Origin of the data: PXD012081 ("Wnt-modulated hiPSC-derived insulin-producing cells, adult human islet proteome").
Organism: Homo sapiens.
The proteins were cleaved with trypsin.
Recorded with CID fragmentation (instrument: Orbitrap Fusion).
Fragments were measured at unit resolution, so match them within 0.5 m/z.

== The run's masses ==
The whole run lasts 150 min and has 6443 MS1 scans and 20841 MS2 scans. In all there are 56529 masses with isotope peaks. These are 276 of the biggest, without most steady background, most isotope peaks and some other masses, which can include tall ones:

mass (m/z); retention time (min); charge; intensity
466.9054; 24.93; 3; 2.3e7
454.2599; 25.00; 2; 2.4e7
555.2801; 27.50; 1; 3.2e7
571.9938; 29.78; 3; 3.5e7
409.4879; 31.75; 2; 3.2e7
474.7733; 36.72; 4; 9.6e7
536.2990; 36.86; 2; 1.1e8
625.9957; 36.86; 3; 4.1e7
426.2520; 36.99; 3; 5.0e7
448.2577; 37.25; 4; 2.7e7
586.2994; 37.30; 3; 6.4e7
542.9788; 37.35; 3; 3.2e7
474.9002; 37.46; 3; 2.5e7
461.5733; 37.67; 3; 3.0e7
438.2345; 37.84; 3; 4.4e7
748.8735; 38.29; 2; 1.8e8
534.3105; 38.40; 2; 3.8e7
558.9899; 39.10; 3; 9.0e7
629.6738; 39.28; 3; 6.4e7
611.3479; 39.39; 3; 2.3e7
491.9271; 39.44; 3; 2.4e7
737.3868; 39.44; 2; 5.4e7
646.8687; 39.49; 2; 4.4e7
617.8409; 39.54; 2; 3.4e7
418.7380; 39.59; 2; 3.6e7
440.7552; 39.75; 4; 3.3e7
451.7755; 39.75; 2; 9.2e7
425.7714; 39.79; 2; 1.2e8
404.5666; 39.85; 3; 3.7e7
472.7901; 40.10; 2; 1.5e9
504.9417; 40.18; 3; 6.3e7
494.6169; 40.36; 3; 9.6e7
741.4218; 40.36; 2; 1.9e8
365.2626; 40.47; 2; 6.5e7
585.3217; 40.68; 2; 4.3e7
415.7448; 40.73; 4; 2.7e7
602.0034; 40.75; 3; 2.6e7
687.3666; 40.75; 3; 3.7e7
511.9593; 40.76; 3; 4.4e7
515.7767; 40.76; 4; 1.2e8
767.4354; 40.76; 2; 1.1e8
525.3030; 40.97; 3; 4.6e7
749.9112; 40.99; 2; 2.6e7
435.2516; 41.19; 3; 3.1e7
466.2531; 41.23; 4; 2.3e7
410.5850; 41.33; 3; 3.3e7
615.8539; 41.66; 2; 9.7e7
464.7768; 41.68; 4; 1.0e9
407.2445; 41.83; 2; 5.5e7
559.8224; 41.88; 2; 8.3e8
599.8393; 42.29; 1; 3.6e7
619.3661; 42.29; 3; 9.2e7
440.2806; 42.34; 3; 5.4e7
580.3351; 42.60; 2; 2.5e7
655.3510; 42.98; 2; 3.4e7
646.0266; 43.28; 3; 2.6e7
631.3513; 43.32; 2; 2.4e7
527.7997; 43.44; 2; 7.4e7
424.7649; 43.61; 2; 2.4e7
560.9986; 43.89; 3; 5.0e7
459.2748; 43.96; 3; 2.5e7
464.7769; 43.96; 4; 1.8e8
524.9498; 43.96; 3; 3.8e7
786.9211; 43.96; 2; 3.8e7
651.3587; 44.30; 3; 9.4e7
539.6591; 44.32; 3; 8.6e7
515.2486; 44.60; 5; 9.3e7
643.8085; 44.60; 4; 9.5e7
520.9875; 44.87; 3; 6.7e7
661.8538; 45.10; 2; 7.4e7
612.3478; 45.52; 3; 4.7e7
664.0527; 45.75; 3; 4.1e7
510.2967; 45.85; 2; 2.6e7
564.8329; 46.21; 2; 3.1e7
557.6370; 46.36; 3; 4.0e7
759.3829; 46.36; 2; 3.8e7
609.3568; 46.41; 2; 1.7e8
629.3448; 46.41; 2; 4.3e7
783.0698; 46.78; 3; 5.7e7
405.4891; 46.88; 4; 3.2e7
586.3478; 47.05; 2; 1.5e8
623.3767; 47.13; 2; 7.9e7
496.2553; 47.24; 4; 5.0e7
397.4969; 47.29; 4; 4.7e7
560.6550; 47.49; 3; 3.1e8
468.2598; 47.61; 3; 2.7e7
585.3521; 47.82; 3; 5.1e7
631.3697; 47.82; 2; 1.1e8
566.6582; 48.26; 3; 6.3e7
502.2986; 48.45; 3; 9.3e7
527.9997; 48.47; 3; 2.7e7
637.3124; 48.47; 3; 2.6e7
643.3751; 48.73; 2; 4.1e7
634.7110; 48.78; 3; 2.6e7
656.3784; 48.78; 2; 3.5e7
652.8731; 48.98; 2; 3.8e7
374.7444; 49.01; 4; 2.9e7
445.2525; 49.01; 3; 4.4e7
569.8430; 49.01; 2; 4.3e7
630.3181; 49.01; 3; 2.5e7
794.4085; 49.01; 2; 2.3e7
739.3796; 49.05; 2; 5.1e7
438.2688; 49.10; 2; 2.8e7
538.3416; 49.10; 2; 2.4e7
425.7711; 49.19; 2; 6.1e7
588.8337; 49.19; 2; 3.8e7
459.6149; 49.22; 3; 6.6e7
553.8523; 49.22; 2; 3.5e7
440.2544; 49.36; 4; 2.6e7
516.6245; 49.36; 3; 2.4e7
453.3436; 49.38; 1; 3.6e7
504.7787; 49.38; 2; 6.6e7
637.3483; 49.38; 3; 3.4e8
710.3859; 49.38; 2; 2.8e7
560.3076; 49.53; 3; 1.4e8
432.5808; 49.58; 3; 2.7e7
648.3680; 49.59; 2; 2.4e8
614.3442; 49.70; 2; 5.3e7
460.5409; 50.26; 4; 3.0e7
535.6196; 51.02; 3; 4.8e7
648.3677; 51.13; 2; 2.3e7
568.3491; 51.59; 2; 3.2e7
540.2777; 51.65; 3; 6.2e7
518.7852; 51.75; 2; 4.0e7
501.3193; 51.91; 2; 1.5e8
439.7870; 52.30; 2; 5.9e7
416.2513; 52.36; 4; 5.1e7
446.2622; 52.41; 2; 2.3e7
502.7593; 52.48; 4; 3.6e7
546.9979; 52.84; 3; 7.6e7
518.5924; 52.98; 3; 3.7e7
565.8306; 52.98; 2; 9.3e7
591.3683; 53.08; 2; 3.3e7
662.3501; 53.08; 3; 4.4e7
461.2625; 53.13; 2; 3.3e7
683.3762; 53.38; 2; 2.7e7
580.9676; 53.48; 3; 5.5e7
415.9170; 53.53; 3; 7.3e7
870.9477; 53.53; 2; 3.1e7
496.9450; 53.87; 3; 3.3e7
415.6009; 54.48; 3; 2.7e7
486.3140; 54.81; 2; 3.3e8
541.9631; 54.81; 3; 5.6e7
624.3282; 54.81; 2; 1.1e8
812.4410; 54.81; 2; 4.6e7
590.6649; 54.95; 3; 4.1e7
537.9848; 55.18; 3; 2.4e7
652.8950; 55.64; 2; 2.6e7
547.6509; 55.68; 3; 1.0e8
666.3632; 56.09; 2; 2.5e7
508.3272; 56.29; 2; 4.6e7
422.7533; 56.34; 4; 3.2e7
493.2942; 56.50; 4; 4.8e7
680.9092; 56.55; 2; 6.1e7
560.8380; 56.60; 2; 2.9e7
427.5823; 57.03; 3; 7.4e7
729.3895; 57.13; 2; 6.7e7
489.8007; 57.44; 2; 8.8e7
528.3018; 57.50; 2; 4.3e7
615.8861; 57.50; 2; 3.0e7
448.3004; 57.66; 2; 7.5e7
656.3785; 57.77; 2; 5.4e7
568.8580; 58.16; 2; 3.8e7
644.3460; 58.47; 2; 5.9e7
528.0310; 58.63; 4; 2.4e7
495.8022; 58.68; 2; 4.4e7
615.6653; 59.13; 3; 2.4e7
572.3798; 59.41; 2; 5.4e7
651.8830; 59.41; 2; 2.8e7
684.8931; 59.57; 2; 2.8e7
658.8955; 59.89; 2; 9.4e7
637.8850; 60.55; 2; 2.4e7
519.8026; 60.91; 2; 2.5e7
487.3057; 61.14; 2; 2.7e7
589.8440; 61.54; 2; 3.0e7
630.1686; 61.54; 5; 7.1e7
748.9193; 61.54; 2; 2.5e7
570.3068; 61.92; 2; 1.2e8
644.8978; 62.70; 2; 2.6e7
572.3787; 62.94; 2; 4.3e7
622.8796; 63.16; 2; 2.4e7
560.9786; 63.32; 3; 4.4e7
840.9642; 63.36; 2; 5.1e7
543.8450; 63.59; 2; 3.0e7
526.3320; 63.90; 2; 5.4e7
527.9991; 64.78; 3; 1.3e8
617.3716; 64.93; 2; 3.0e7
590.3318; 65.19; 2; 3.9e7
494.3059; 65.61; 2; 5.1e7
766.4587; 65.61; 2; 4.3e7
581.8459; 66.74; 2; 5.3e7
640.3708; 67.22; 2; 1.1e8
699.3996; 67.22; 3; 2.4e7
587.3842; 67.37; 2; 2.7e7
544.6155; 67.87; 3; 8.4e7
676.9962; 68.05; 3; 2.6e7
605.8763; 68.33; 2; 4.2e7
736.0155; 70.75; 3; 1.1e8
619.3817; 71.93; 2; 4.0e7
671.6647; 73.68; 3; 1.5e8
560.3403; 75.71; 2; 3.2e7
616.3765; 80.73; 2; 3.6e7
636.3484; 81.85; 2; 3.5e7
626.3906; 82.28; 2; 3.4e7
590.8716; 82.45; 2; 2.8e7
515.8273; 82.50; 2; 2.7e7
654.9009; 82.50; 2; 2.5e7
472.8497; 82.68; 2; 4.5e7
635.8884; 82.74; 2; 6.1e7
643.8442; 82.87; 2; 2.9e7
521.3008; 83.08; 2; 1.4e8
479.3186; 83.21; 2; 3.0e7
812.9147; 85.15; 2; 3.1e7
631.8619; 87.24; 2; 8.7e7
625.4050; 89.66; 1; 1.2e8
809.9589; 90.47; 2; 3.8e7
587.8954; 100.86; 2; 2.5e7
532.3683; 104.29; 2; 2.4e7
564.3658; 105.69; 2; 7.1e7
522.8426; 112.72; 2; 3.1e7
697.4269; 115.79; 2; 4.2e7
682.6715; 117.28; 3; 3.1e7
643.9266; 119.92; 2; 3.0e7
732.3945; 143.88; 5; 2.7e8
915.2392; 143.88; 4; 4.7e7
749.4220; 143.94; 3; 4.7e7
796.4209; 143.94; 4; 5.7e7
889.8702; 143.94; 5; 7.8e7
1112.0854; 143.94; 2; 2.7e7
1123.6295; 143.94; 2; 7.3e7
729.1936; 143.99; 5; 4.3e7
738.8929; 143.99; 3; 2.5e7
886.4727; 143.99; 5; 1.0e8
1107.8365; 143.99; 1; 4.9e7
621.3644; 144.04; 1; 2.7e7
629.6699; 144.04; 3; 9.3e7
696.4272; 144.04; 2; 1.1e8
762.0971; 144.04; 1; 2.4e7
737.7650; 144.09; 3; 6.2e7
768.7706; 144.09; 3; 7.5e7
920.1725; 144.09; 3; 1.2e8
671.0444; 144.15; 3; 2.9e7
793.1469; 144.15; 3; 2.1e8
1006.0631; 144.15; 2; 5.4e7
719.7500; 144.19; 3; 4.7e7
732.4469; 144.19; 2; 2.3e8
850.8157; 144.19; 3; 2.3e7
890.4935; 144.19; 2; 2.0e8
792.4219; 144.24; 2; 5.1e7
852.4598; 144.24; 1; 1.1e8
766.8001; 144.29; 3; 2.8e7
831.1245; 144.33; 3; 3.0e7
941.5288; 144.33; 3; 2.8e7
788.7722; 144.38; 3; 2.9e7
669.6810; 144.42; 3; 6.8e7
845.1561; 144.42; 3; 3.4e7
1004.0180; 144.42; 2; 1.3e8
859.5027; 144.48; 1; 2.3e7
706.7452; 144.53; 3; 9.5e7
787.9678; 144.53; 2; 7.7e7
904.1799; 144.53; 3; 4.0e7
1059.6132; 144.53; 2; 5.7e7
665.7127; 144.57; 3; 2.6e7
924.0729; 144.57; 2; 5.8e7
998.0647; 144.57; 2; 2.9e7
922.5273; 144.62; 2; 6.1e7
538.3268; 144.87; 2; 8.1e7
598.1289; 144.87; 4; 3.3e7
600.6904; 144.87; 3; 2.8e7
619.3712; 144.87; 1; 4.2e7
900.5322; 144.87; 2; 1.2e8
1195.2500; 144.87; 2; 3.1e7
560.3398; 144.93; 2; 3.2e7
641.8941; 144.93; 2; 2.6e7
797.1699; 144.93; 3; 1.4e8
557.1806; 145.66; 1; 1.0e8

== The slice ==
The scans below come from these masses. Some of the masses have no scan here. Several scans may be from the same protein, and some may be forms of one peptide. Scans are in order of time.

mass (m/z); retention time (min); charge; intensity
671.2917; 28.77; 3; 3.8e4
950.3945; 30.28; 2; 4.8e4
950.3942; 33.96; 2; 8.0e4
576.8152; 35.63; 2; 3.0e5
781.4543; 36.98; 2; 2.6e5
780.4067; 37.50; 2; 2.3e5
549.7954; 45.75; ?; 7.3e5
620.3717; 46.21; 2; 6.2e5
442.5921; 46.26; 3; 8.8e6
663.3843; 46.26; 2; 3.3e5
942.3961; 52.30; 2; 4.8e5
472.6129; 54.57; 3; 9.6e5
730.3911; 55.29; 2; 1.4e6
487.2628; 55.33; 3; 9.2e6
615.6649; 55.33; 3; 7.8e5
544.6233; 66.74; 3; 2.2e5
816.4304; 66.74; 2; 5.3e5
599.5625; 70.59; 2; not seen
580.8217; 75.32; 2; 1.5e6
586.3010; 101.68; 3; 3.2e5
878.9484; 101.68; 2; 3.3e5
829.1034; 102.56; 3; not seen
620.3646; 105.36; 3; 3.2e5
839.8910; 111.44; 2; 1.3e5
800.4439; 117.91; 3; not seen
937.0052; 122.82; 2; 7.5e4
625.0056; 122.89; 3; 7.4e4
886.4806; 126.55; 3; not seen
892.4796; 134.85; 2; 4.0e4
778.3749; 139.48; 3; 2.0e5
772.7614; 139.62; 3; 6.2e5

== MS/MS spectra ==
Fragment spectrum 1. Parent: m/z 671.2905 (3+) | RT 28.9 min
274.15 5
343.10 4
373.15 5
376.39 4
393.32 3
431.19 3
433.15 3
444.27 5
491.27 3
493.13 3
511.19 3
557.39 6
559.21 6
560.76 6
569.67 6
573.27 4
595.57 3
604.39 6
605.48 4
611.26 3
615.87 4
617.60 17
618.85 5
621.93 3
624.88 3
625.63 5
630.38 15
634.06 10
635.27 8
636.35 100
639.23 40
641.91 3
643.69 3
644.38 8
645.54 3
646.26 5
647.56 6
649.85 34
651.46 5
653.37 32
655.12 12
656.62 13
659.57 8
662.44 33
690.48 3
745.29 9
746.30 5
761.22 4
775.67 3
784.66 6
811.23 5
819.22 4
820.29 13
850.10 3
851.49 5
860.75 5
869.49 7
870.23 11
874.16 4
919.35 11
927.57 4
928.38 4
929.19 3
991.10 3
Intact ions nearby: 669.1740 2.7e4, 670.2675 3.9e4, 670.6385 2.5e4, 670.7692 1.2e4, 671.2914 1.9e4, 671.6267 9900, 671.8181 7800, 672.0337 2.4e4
Sequence: (+229.16)-EEASDDDM(+15.99)EGDEAVVR, 90%
Source protein: U5 small nuclear ribonucleoprotein 200 kDa helicase (SNRNP200, O75643)
Peak labels: 274.15 [y2+], 444.27 [y4+], 573.27 [y5+], 745.29 [y7+], 559.21 [b3+], 646.26 [b4+], 761.22 [b5+], 634.06 [b9++], 662.44 [b10++], 820.29 [b13++], 870.23 [b14++], 919.35 [b15++], 617.60 [y11-H2O++ or y11-NH3++], 746.30 [y7+ M+1]

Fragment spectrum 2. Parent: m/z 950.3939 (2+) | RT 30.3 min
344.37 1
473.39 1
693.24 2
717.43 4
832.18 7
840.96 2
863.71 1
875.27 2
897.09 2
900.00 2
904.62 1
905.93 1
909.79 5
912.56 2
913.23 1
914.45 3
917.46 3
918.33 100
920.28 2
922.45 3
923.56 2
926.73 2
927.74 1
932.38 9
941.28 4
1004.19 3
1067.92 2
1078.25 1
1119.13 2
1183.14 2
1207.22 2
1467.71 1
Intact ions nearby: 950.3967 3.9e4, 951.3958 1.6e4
Sequence: (+229.16)-NEEDDM(+15.99)VEMEEER, 90%
Source protein: Nucleobindin-2 (NUCB2, P80303)
Peak labels: 693.24 [y5+], 1183.14 [y9+], 717.43 [b4+], 832.18 [b5+], 1207.22 [b8+], 941.28 [parent-H2O++]

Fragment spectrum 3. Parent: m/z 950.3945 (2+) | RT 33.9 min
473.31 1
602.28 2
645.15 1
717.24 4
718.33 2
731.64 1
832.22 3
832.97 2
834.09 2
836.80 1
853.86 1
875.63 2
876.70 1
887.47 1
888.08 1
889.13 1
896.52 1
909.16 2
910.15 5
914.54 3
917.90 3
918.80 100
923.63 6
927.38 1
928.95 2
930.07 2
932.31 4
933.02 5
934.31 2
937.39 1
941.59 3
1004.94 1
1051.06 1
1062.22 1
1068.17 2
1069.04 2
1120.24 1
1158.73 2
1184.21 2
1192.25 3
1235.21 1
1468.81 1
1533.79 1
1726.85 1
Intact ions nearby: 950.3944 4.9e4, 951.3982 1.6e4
Sequence: (+229.16)-NEEDDMVEM(+15.99)EEER, 90%
Source protein: Nucleobindin-2 (NUCB2, P80303)
Peak labels: 1068.17 [y8+], 717.24 [b4+], 832.22 [b5+], 941.59 [parent-H2O++], 718.33 [b4+ M+1], 1069.04 [y8+ M+1]

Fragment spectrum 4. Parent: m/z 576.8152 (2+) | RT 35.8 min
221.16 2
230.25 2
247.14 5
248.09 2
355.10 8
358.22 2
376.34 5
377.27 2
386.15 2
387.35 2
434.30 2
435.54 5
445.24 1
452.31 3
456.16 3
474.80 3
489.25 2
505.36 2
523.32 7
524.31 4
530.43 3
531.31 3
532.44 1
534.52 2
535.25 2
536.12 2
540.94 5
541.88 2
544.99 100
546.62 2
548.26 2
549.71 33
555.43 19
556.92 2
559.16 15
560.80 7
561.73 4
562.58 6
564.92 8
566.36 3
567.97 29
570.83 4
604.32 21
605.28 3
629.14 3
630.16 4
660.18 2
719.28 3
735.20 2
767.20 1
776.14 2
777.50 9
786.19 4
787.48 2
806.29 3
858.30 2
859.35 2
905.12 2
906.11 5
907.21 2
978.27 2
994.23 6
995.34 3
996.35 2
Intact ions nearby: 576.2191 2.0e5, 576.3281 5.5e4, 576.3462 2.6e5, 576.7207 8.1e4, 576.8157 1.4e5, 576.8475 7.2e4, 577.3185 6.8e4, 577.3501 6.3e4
Sequence: (+229.16)-SMTVSAATR, 45% or (+229.16)-GFN(+0.98)SVATAR, 15% or another sequence or form, 40%
Another sequence also explains some of the peaks.
Peak labels (top candidate): 505.36 [y5+], 604.32 [y6+], 806.29 [b6+], 531.31 [b3-H2O+], 567.97 [parent-H2O++], 605.28 [y6+ M+1]

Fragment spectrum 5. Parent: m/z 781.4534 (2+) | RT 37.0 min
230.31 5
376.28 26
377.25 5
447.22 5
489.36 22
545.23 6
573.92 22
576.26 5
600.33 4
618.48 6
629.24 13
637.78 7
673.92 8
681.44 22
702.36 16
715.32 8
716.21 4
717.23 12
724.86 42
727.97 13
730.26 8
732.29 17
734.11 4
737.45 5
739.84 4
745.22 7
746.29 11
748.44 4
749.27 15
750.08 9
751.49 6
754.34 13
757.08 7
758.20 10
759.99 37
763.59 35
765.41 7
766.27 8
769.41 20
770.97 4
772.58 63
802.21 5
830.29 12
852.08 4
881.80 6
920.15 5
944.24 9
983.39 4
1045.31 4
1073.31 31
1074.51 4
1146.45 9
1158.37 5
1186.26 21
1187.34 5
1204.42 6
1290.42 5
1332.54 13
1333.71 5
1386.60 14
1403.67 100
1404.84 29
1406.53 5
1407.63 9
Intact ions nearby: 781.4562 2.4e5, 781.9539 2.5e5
Sequence: (+42.01)-ASSQGK(+229.16)NELK(+229.16), 99%
Source protein: PI-PLC X domain-containing protein 3 (PLCXD3, Q63HM9)
Peak labels: 376.28 [y1+], 489.36 [y2+], 618.48 [y3+], 732.29 [y4+], 545.23 [y5++], 1146.45 [y6+], 573.92 [y6++], 637.78 [y7++], 681.44 [y8++], 724.86 [y9++], 830.29 [b6+], 944.24 [b7+], 1073.31 [b8+], 1186.26 [b9+], 600.33 [y3-H2O+], 715.32 [y4-NH3+], 772.58 [parent-H2O++], 377.25 [y1+ M+1], 716.21 [y4-NH3+ M+1], 1187.34 [b9+ M+1]

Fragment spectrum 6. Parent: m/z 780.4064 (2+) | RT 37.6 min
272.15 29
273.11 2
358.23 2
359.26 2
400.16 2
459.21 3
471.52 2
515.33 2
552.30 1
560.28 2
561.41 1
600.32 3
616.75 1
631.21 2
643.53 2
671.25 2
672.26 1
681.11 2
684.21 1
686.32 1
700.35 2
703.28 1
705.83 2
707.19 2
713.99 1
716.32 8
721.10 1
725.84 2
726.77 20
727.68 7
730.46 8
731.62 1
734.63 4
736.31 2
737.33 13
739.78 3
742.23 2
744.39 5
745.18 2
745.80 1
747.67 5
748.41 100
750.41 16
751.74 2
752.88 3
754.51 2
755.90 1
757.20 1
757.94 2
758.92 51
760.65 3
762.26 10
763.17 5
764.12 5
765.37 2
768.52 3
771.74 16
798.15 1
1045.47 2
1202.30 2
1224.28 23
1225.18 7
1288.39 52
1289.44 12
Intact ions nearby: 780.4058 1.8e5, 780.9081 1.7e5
Sequence: (+229.16)-QLEAM(+15.99)VQQDPR, 99%
Source protein: Trafficking protein particle complex subunit 12 (TRAPPC12, Q8WVT3)
Peak labels: 272.15 [y2+], 742.23 [y6+], 600.32 [b3+], 1045.47 [b7+], 1288.39 [b9+], 1289.44 [b9+ M+1]

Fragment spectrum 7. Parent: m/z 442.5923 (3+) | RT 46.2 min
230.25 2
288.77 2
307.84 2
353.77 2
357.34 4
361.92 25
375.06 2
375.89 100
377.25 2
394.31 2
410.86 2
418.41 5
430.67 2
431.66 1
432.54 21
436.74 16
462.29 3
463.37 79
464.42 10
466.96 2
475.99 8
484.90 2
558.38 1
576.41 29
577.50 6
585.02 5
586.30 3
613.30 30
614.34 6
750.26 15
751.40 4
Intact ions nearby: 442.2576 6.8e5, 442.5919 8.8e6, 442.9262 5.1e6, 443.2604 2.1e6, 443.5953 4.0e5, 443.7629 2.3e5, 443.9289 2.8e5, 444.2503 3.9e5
Sequence: (+229.16)-YGYHISK(+229.16), 99%
Source protein: Glucose 1,6-bisphosphate synthase (PGM2L1, Q6PCE3)
Peak labels: 463.37 [y2+], 576.41 [y3+], 357.34 [y4++], 613.30 [b3+], 750.26 [b4+], 375.89 [b4++], 432.54 [b5++], 475.99 [b6++], 436.74 [parent-H2O+++], 464.42 [y2+ M+1], 577.50 [y3+ M+1], 614.34 [b3+ M+1], 751.40 [b4+ M+1]

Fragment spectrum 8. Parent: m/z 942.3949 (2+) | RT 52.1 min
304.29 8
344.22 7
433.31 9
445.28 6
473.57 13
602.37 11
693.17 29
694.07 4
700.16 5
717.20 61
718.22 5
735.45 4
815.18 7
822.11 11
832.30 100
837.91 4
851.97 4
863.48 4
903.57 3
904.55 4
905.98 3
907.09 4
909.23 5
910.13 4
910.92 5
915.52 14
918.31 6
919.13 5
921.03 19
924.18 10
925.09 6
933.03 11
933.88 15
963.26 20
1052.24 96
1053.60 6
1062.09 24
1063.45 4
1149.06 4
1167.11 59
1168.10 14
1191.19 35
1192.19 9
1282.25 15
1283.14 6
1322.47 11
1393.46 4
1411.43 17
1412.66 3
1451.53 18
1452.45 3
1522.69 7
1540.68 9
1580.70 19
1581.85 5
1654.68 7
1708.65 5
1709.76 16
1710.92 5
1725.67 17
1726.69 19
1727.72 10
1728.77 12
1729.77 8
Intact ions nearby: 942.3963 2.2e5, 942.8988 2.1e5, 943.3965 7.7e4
Compared with scan 2, the neutral mass is about 16.00 Da lighter. Recurring here: that scan's b4+, b5+ and y5+. Shifted by that mass: scan 2's b8+ to 1191.19, y9+ to 1167.11.
Sequence: (+229.16)-NEEDDMVEMEEER, 99%
Source protein: Nucleobindin-2 (NUCB2, P80303)
Peak labels: 304.29 [y2+], 433.31 [y3+], 693.17 [y5+], 822.11 [y6+], 921.03 [y7+], 1052.24 [y8+], 1167.11 [y9+], 1282.25 [y10+], 1411.43 [y11+], 1540.68 [y12+], 344.22 [b1+], 602.37 [b3+], 717.20 [b4+], 832.30 [b5+], 963.26 [b6+], 1191.19 [b8+], 1322.47 [b9+], 1451.53 [b10+], 1580.70 [b11+], 1709.76 [b12+], 1393.46 [y11-H2O+], 700.16 [b4-NH3+], 815.18 [b5-NH3+], 445.28 [a2+], 933.03 [parent-H2O++], 694.07 [y5+ M+1], 718.22 [b4+ M+1], 1168.10 [y9+ M+1], 1192.19 [b8+ M+1], 1283.14 [y10+ M+1], 1452.45 [b10+ M+1], 1581.85 [b11+ M+1], 1710.92 [b12+ M+1]

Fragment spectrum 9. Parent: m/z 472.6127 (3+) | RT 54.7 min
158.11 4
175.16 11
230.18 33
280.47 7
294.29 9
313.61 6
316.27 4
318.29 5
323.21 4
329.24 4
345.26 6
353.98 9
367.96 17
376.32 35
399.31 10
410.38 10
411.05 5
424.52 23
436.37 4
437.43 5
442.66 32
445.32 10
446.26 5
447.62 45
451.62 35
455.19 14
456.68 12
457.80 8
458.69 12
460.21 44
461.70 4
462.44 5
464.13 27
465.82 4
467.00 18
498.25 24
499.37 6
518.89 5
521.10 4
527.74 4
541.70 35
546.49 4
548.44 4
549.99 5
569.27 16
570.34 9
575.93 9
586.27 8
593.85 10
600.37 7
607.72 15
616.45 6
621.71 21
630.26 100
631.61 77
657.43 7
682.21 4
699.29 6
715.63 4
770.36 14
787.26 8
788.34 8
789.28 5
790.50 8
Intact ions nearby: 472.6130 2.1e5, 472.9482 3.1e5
Sequence: (+229.16)-K(+229.16)FIAYC(+57.02)R, 99%
Source protein: DNA replication licensing factor MCM5 (MCM5, P33992)
Peak labels: 175.16 [y1+], 498.25 [y3+], 569.27 [y4+], 682.21 [y5+], 294.29 [b1++], 367.96 [b2++], 424.52 [b3++], 460.21 [b4++], 541.70 [b5++], 621.71 [b6++], 158.11 [y1-NH3+], 467.00 [parent-H2O+++], 499.37 [y3+ M+1]

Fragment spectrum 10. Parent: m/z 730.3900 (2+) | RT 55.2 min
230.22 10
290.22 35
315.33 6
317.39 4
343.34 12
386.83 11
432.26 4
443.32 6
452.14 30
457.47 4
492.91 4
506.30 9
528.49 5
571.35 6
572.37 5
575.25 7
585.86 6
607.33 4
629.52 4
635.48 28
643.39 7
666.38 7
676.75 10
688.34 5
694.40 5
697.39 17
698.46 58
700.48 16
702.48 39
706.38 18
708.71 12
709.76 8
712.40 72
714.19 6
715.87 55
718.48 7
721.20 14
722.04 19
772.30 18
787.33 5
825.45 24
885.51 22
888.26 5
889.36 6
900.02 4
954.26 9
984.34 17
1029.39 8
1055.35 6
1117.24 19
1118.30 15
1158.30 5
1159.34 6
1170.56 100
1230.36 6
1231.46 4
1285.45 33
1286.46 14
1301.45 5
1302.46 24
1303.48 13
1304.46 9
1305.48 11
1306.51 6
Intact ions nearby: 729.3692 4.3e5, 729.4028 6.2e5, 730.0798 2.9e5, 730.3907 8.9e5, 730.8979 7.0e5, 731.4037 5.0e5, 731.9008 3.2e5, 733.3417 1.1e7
Sequence: (+229.16)-LYEHIVADDR, 99%
Source protein: Lanosterol synthase (LSS, P48449)
Peak labels: 290.22 [y2+], 575.25 [y5+], 688.34 [y6+], 825.45 [y7+], 954.26 [y8+], 343.34 [b1+], 506.30 [b2+], 635.48 [b3+], 772.30 [b4+], 885.51 [b5+], 984.34 [b6+], 1170.56 [b8+], 1285.45 [b9+], 315.33 [a1+], 607.33 [a3+], 721.20 [parent-H2O++], 1286.46 [b9+ M+1]

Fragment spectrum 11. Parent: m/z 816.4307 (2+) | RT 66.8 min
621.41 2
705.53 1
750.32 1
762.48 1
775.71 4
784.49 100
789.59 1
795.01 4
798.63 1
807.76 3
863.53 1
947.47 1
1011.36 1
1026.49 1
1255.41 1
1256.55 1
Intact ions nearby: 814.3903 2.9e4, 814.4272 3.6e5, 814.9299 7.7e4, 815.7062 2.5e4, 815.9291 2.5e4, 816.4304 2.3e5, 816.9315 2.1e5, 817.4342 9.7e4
Sequence: (+229.16)-M(+15.99)TQYLENMK(+229.16), 90%
Source protein: NADH-cytochrome b5 reductase 2 (CYB5R2, Q6BCY4)
Peak labels: 621.41 [y3+]

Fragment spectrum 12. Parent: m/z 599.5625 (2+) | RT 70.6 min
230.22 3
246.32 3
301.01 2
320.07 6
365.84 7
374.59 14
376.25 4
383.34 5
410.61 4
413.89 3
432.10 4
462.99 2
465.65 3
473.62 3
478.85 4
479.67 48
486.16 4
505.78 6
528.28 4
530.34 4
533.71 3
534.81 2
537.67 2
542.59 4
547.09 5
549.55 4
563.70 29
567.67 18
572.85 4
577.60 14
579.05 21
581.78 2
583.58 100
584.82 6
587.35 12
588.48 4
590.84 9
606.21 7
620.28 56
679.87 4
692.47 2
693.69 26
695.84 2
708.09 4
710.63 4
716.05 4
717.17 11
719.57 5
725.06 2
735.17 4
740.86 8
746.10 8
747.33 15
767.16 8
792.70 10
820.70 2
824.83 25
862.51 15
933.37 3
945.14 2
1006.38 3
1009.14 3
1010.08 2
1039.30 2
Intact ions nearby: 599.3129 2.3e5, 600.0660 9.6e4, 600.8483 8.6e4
Sequence: unknown

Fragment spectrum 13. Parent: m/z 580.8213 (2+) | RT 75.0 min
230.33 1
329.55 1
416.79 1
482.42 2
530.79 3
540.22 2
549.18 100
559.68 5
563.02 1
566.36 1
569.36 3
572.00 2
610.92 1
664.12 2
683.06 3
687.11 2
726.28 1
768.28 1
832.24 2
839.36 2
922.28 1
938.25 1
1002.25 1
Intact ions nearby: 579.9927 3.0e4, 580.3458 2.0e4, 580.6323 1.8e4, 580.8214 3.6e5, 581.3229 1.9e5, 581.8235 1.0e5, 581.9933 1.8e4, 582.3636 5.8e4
Sequence: (+229.16)-VFYSLM(+15.99)R, 80% or (+229.16)-VLM(+15.99)YSFR, 10%
Another sequence also explains some of the peaks.
Source protein: Epoxide hydrolase 1 (EPHX1, P07099), if the peptide is right
Peak labels (top candidate): 572.00 [parent-H2O++]

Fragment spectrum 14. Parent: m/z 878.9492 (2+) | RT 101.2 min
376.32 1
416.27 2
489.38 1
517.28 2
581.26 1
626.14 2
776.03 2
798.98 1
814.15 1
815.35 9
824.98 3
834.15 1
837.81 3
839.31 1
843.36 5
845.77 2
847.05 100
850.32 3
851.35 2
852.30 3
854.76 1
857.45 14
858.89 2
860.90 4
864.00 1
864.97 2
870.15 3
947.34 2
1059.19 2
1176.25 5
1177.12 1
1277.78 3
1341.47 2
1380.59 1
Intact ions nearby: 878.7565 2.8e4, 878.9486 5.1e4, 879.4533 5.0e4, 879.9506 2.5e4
Sequence: (+229.16)-M(+15.99)GFPATTFQDIQR, 90%
Source protein: Conserved oligomeric Golgi complex subunit 4 (COG4, Q9H9E3)
Peak labels: 850.32 [b6+], 851.35 [b6+ M+1]

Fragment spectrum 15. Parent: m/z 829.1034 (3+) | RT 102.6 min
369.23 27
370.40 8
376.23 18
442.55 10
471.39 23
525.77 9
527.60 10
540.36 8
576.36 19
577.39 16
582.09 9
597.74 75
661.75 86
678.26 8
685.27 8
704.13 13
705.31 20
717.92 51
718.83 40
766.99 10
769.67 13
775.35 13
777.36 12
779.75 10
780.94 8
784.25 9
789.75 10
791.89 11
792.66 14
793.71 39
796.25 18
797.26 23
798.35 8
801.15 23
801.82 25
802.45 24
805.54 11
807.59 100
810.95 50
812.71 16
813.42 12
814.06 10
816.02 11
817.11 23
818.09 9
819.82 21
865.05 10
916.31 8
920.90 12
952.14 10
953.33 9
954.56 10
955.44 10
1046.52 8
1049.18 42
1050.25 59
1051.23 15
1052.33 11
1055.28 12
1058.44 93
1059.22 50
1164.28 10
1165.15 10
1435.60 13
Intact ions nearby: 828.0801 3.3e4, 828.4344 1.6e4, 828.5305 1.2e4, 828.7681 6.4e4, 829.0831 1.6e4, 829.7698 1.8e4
Sequence: not identified

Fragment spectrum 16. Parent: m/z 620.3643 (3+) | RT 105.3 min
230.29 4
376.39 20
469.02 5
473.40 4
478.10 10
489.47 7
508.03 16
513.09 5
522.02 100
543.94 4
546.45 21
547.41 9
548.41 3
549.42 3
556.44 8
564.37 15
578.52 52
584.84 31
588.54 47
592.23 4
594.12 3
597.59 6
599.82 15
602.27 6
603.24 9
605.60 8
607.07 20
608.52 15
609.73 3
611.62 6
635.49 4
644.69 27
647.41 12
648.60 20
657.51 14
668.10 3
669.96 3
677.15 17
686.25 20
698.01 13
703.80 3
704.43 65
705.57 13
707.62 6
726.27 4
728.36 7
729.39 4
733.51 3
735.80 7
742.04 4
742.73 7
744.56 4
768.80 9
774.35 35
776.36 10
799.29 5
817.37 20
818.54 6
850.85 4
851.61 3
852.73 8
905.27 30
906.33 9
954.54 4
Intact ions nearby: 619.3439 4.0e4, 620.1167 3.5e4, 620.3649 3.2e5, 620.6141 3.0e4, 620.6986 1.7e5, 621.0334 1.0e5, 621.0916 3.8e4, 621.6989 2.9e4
Sequence: (+229.16)-ATFQVEHLGTGLK(+229.16), 99%
Source protein: MAX gene-associated protein (MGA, Q8IWI9)
Peak labels: 376.39 [y1+], 489.47 [y2+], 546.45 [y3+], 647.41 [y4+], 704.43 [y5+], 817.37 [y6+], 954.54 [y7+], 478.10 [y7++], 549.42 [b3+], 776.36 [b5+], 905.27 [b6+], 522.02 [b7++], 578.52 [b8++], 607.07 [b9++], 657.51 [b10++], 677.15 [b4+ or b11-H2O++], 686.25 [b11++ or y5-H2O+], 547.41 [y3+ M+1], 705.57 [y5+ M+1], 818.54 [y6+ M+1], 906.33 [b6+ M+1]

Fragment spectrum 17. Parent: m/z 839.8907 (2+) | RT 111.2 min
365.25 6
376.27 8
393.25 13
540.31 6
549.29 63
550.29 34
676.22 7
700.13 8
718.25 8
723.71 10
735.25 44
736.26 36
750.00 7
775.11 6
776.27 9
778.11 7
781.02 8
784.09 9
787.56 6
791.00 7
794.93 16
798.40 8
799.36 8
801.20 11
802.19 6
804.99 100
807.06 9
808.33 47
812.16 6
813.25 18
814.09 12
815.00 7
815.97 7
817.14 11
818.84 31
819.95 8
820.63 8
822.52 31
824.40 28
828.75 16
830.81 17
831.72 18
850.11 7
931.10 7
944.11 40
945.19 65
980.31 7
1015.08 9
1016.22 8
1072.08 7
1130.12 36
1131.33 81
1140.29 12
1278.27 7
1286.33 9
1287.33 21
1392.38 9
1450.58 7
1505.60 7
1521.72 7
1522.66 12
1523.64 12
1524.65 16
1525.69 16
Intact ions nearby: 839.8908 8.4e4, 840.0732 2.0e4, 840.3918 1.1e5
Sequence: (+229.16)-YFC(+57.02)EDADFNLR, 99%
Source protein: GREB1-like protein (GREB1L, Q9C091)
Peak labels: 549.29 [y4+], 735.25 [y6+], 850.11 [y7+], 1286.33 [y10+], 393.25 [b1+], 540.31 [b2+], 700.13 [b3+], 944.11 [b5+], 1130.12 [b7+], 718.25 [y6-NH3+], 365.25 [a1+], 801.20 [a4+], 830.81 [parent-H2O++]

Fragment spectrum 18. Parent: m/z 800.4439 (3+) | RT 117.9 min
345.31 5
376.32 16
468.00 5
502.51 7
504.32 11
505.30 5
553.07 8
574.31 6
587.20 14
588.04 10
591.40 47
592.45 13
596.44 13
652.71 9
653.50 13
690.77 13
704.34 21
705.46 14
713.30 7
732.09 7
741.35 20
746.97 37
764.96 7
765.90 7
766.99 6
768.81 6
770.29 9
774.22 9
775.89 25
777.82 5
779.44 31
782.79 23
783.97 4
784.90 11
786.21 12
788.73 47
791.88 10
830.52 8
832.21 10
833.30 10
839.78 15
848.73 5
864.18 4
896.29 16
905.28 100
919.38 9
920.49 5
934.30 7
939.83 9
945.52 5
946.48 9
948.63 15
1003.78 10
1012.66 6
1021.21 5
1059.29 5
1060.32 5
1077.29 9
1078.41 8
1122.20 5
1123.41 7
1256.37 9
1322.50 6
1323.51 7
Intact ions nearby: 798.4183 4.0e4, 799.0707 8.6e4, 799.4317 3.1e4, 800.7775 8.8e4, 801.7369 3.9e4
Sequence: (+229.16)-SFQIQTSTSLGTSQISQK(+229.16), 99%
Source protein: Intermembrane lipid transfer protein VPS13A (VPS13A, Q96RL7)
Peak labels: 376.32 [y1+], 504.32 [y2+], 591.40 [y3+], 704.34 [y4+], 690.77 [b11++], 741.35 [b12++], 784.90 [b13++], 905.28 [b15++], 948.63 [b16++], 1012.66 [b17++], 732.09 [b12-H2O++], 1003.78 [b17-H2O++], 505.30 [y2+ M+1]

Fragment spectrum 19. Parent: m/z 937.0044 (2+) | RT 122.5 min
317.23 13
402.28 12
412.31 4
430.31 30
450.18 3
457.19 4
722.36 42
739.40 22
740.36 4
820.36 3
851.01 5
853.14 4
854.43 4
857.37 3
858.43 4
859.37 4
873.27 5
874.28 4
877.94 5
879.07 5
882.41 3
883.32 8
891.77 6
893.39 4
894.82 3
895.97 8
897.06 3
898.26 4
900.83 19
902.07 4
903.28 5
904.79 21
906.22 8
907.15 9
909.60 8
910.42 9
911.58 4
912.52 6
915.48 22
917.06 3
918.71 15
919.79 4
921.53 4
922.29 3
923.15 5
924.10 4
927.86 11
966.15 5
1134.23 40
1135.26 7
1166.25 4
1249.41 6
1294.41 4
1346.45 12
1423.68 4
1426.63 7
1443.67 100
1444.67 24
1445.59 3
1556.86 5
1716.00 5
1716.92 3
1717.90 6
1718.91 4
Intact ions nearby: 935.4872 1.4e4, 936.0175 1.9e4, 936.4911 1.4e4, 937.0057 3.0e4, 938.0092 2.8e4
Sequence: (+229.16)-SIPPDNLSIQEFQR, 99%
Source protein: Protein MON2 homolog (MON2, Q7Z3U7)
Peak labels: 450.18 [y3+], 820.36 [y6+], 907.15 [y7+], 1134.23 [y9+], 1249.41 [y10+], 1346.45 [y11+], 1443.67 [y12+], 722.36 [y12++], 1556.86 [y13+], 317.23 [b1+], 430.31 [b2+], 739.40 [b5+], 1294.41 [b10+], 1423.68 [b11+], 1426.63 [y12-NH3+], 412.31 [b2-H2O+], 402.28 [a2+], 927.86 [parent-H2O++], 740.36 [b5+ M+1], 1135.26 [y9+ M+1], 1444.67 [y12+ M+1]

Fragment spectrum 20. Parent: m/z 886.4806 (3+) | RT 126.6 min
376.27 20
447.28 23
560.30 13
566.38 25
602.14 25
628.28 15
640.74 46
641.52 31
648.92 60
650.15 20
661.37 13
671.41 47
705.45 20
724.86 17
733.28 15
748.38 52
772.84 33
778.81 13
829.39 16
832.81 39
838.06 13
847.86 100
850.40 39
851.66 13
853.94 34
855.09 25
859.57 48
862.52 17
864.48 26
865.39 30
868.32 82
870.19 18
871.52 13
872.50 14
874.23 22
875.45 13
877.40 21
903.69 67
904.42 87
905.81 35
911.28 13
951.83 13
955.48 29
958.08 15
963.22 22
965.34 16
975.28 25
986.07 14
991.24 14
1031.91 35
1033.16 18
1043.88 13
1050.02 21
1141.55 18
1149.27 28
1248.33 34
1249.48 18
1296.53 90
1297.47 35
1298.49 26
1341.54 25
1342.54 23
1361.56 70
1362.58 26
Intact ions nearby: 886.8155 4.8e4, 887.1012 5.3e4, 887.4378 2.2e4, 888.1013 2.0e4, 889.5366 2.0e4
Sequence: (+229.16)-DSAVMDDSVVIPSHQVSTLAK(+229.16), 99%
Source protein: Ankyrin-2 (ANK2, Q01484)
Peak labels: 376.27 [y1+], 447.28 [y2+], 560.30 [y3+], 661.37 [y4+], 748.38 [y5+], 975.28 [y7+], 1296.53 [y10+], 648.92 [y10++], 705.45 [y11++], 847.86 [y14++], 602.14 [b4+], 733.28 [b5+], 1149.27 [b9+], 1248.33 [b10+], 1361.56 [b11+], 955.48 [b16++], 1141.55 [b20++], 829.39 [y6-H2O+], 832.81 [b14-H2O++], 905.81 [b15++ or y15++], 963.22 [b7+ or y16++], 1249.48 [b10+ M+1], 1297.47 [y10+ M+1], 1362.58 [b11+ M+1]

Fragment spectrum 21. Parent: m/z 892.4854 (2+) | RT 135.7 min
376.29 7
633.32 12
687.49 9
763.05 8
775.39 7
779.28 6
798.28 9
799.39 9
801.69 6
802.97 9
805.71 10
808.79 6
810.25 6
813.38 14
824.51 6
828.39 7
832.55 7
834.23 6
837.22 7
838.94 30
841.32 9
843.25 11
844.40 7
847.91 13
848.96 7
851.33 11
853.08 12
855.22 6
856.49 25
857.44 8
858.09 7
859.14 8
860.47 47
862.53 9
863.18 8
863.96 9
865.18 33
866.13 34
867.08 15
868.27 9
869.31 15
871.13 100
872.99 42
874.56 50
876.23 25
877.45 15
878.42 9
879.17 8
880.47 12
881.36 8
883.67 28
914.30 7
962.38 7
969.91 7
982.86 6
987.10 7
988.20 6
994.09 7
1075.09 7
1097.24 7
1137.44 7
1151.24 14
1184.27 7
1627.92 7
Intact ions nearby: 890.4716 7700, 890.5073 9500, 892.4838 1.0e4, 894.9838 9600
Sequence: (+229.16)-GSLLSWYDQEK(+229.16), 90%
Source protein: Adenine DNA glycosylase (MUTYH, Q9UIF7)
Peak labels: 376.29 [y1+], 633.32 [y3+], 687.49 [b5+], 883.67 [parent-H2O++]

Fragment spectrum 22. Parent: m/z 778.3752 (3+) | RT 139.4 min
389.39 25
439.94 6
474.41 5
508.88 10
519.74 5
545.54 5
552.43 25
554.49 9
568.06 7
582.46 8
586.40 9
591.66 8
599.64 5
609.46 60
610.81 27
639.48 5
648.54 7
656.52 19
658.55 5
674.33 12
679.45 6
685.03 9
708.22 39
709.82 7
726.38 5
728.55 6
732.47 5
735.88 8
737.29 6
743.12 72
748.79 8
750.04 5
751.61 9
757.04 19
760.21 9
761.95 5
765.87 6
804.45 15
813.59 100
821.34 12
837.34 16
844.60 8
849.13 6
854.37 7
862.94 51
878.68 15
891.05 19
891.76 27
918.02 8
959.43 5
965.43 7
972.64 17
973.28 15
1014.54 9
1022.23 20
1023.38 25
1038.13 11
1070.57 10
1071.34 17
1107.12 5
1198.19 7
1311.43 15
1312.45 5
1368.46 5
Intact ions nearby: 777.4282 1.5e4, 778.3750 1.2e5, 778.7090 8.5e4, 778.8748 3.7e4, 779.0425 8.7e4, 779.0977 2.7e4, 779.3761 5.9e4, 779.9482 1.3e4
Sequence: (+229.16)-VSEEFGC(+57.02)C(+57.02)LGQEVGYTIR, 99%
Source protein: ATP-dependent RNA helicase DHX8 (DHX8, Q14562)
Peak labels: 389.39 [y3+], 552.43 [y4+], 609.46 [y5+], 708.22 [y6+], 837.34 [y7+], 965.43 [y8+], 1022.23 [y9+], 648.54 [y11++], 728.55 [y12++], 757.04 [y13++], 959.43 [y16++], 674.33 [b4+], 821.34 [b5+], 1311.43 [b9+], 656.52 [b9++], 1368.46 [b10+], 685.03 [b10++], 748.79 [b11++], 813.59 [b12++], 862.94 [b13++], 891.76 [b14++], 973.28 [b15++], 1023.38 [b16++], 804.45 [b12-H2O++], 1014.54 [b16-H2O++], 1312.45 [b9+ M+1]

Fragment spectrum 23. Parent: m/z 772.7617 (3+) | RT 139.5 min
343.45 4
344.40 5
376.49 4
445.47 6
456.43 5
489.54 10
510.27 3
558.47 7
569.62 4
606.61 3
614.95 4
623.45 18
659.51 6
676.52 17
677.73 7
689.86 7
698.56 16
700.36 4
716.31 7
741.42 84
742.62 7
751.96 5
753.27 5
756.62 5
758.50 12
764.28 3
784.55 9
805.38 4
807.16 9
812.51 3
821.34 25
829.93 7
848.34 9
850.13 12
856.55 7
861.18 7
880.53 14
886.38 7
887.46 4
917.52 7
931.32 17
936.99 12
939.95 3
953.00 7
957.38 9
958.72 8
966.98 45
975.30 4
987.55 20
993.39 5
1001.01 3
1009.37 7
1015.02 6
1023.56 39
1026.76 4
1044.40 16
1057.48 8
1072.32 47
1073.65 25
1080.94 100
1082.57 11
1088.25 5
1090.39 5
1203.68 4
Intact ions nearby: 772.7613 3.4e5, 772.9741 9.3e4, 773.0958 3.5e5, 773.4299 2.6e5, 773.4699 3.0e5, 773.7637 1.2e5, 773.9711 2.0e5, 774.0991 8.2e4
Sequence: (+229.16)-NTLTNIAMRPGLEGYALPR, 99%
Source protein: DNA replication licensing factor MCM5 (MCM5, P33992)
Peak labels: 805.38 [y7+], 975.30 [y9+], 1072.32 [y10+], 614.95 [y11++], 936.99 [y17++], 886.38 [b6+], 957.38 [b7+], 821.34 [b13++], 931.32 [b15++], 966.98 [b16++], 1023.56 [b17++], 887.46 [b6+ M+1]

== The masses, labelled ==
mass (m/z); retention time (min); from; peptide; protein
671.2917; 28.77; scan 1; (+229.16)-EEASDDDM(+15.99)EGDEAVVR; SNRNP200
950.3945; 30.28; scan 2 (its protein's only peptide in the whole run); (+229.16)-NEEDDM(+15.99)VEMEEER; NUCB2 (rests on one peptide)
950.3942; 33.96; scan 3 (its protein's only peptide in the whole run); (+229.16)-NEEDDMVEM(+15.99)EEER; NUCB2 (rests on one peptide)
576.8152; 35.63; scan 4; (+229.16)-SMTVSAATR (only a guess); -
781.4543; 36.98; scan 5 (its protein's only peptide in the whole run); (+42.01)-ASSQGK(+229.16)NELK(+229.16); PLCXD3 (rests on one peptide)
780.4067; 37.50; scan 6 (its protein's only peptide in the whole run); (+229.16)-QLEAM(+15.99)VQQDPR; TRAPPC12 (rests on one peptide)
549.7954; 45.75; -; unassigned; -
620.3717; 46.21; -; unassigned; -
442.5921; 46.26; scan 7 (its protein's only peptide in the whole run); (+229.16)-YGYHISK(+229.16); PGM2L1 (rests on one peptide)
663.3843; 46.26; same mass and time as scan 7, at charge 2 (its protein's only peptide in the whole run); (+229.16)-YGYHISK(+229.16); PGM2L1 (rests on one peptide)
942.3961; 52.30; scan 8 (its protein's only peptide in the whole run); (+229.16)-NEEDDMVEMEEER; NUCB2 (rests on one peptide)
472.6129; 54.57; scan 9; (+229.16)-K(+229.16)FIAYC(+57.02)R; MCM5
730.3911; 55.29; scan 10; (+229.16)-LYEHIVADDR; LSS
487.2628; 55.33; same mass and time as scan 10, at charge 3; (+229.16)-LYEHIVADDR; LSS
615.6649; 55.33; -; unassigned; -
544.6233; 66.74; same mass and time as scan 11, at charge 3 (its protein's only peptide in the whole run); (+229.16)-M(+15.99)TQYLENMK(+229.16); CYB5R2 (rests on one peptide)
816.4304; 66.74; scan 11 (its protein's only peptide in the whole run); (+229.16)-M(+15.99)TQYLENMK(+229.16); CYB5R2 (rests on one peptide)
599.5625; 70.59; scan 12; unassigned; -
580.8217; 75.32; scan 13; (+229.16)-VFYSLM(+15.99)R (uncertain); EPHX1, if the peptide is right
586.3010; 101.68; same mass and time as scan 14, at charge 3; (+229.16)-M(+15.99)GFPATTFQDIQR; COG4
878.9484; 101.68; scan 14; (+229.16)-M(+15.99)GFPATTFQDIQR; COG4
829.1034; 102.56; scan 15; unassigned; -
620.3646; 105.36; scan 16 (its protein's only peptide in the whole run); (+229.16)-ATFQVEHLGTGLK(+229.16); MGA (rests on one peptide)
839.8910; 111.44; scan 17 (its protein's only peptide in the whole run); (+229.16)-YFC(+57.02)EDADFNLR; GREB1L (rests on one peptide)
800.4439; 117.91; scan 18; (+229.16)-SFQIQTSTSLGTSQISQK(+229.16); VPS13A
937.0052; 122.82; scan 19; (+229.16)-SIPPDNLSIQEFQR; MON2
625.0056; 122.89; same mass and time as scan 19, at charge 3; (+229.16)-SIPPDNLSIQEFQR; MON2
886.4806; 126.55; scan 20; (+229.16)-DSAVMDDSVVIPSHQVSTLAK(+229.16); ANK2
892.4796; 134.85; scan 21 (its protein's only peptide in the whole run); (+229.16)-GSLLSWYDQEK(+229.16); MUTYH (rests on one peptide)
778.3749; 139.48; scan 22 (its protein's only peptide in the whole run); (+229.16)-VSEEFGC(+57.02)C(+57.02)LGQEVGYTIR; DHX8 (rests on one peptide)
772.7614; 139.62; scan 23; (+229.16)-NTLTNIAMRPGLEGYALPR; MCM5

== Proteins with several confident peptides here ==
- Scans 9 and 23: 2 peptides of DNA replication licensing factor MCM5 (MCM5, P33992). These scans cover residues 177-195 and 561-567 of its 734 residues.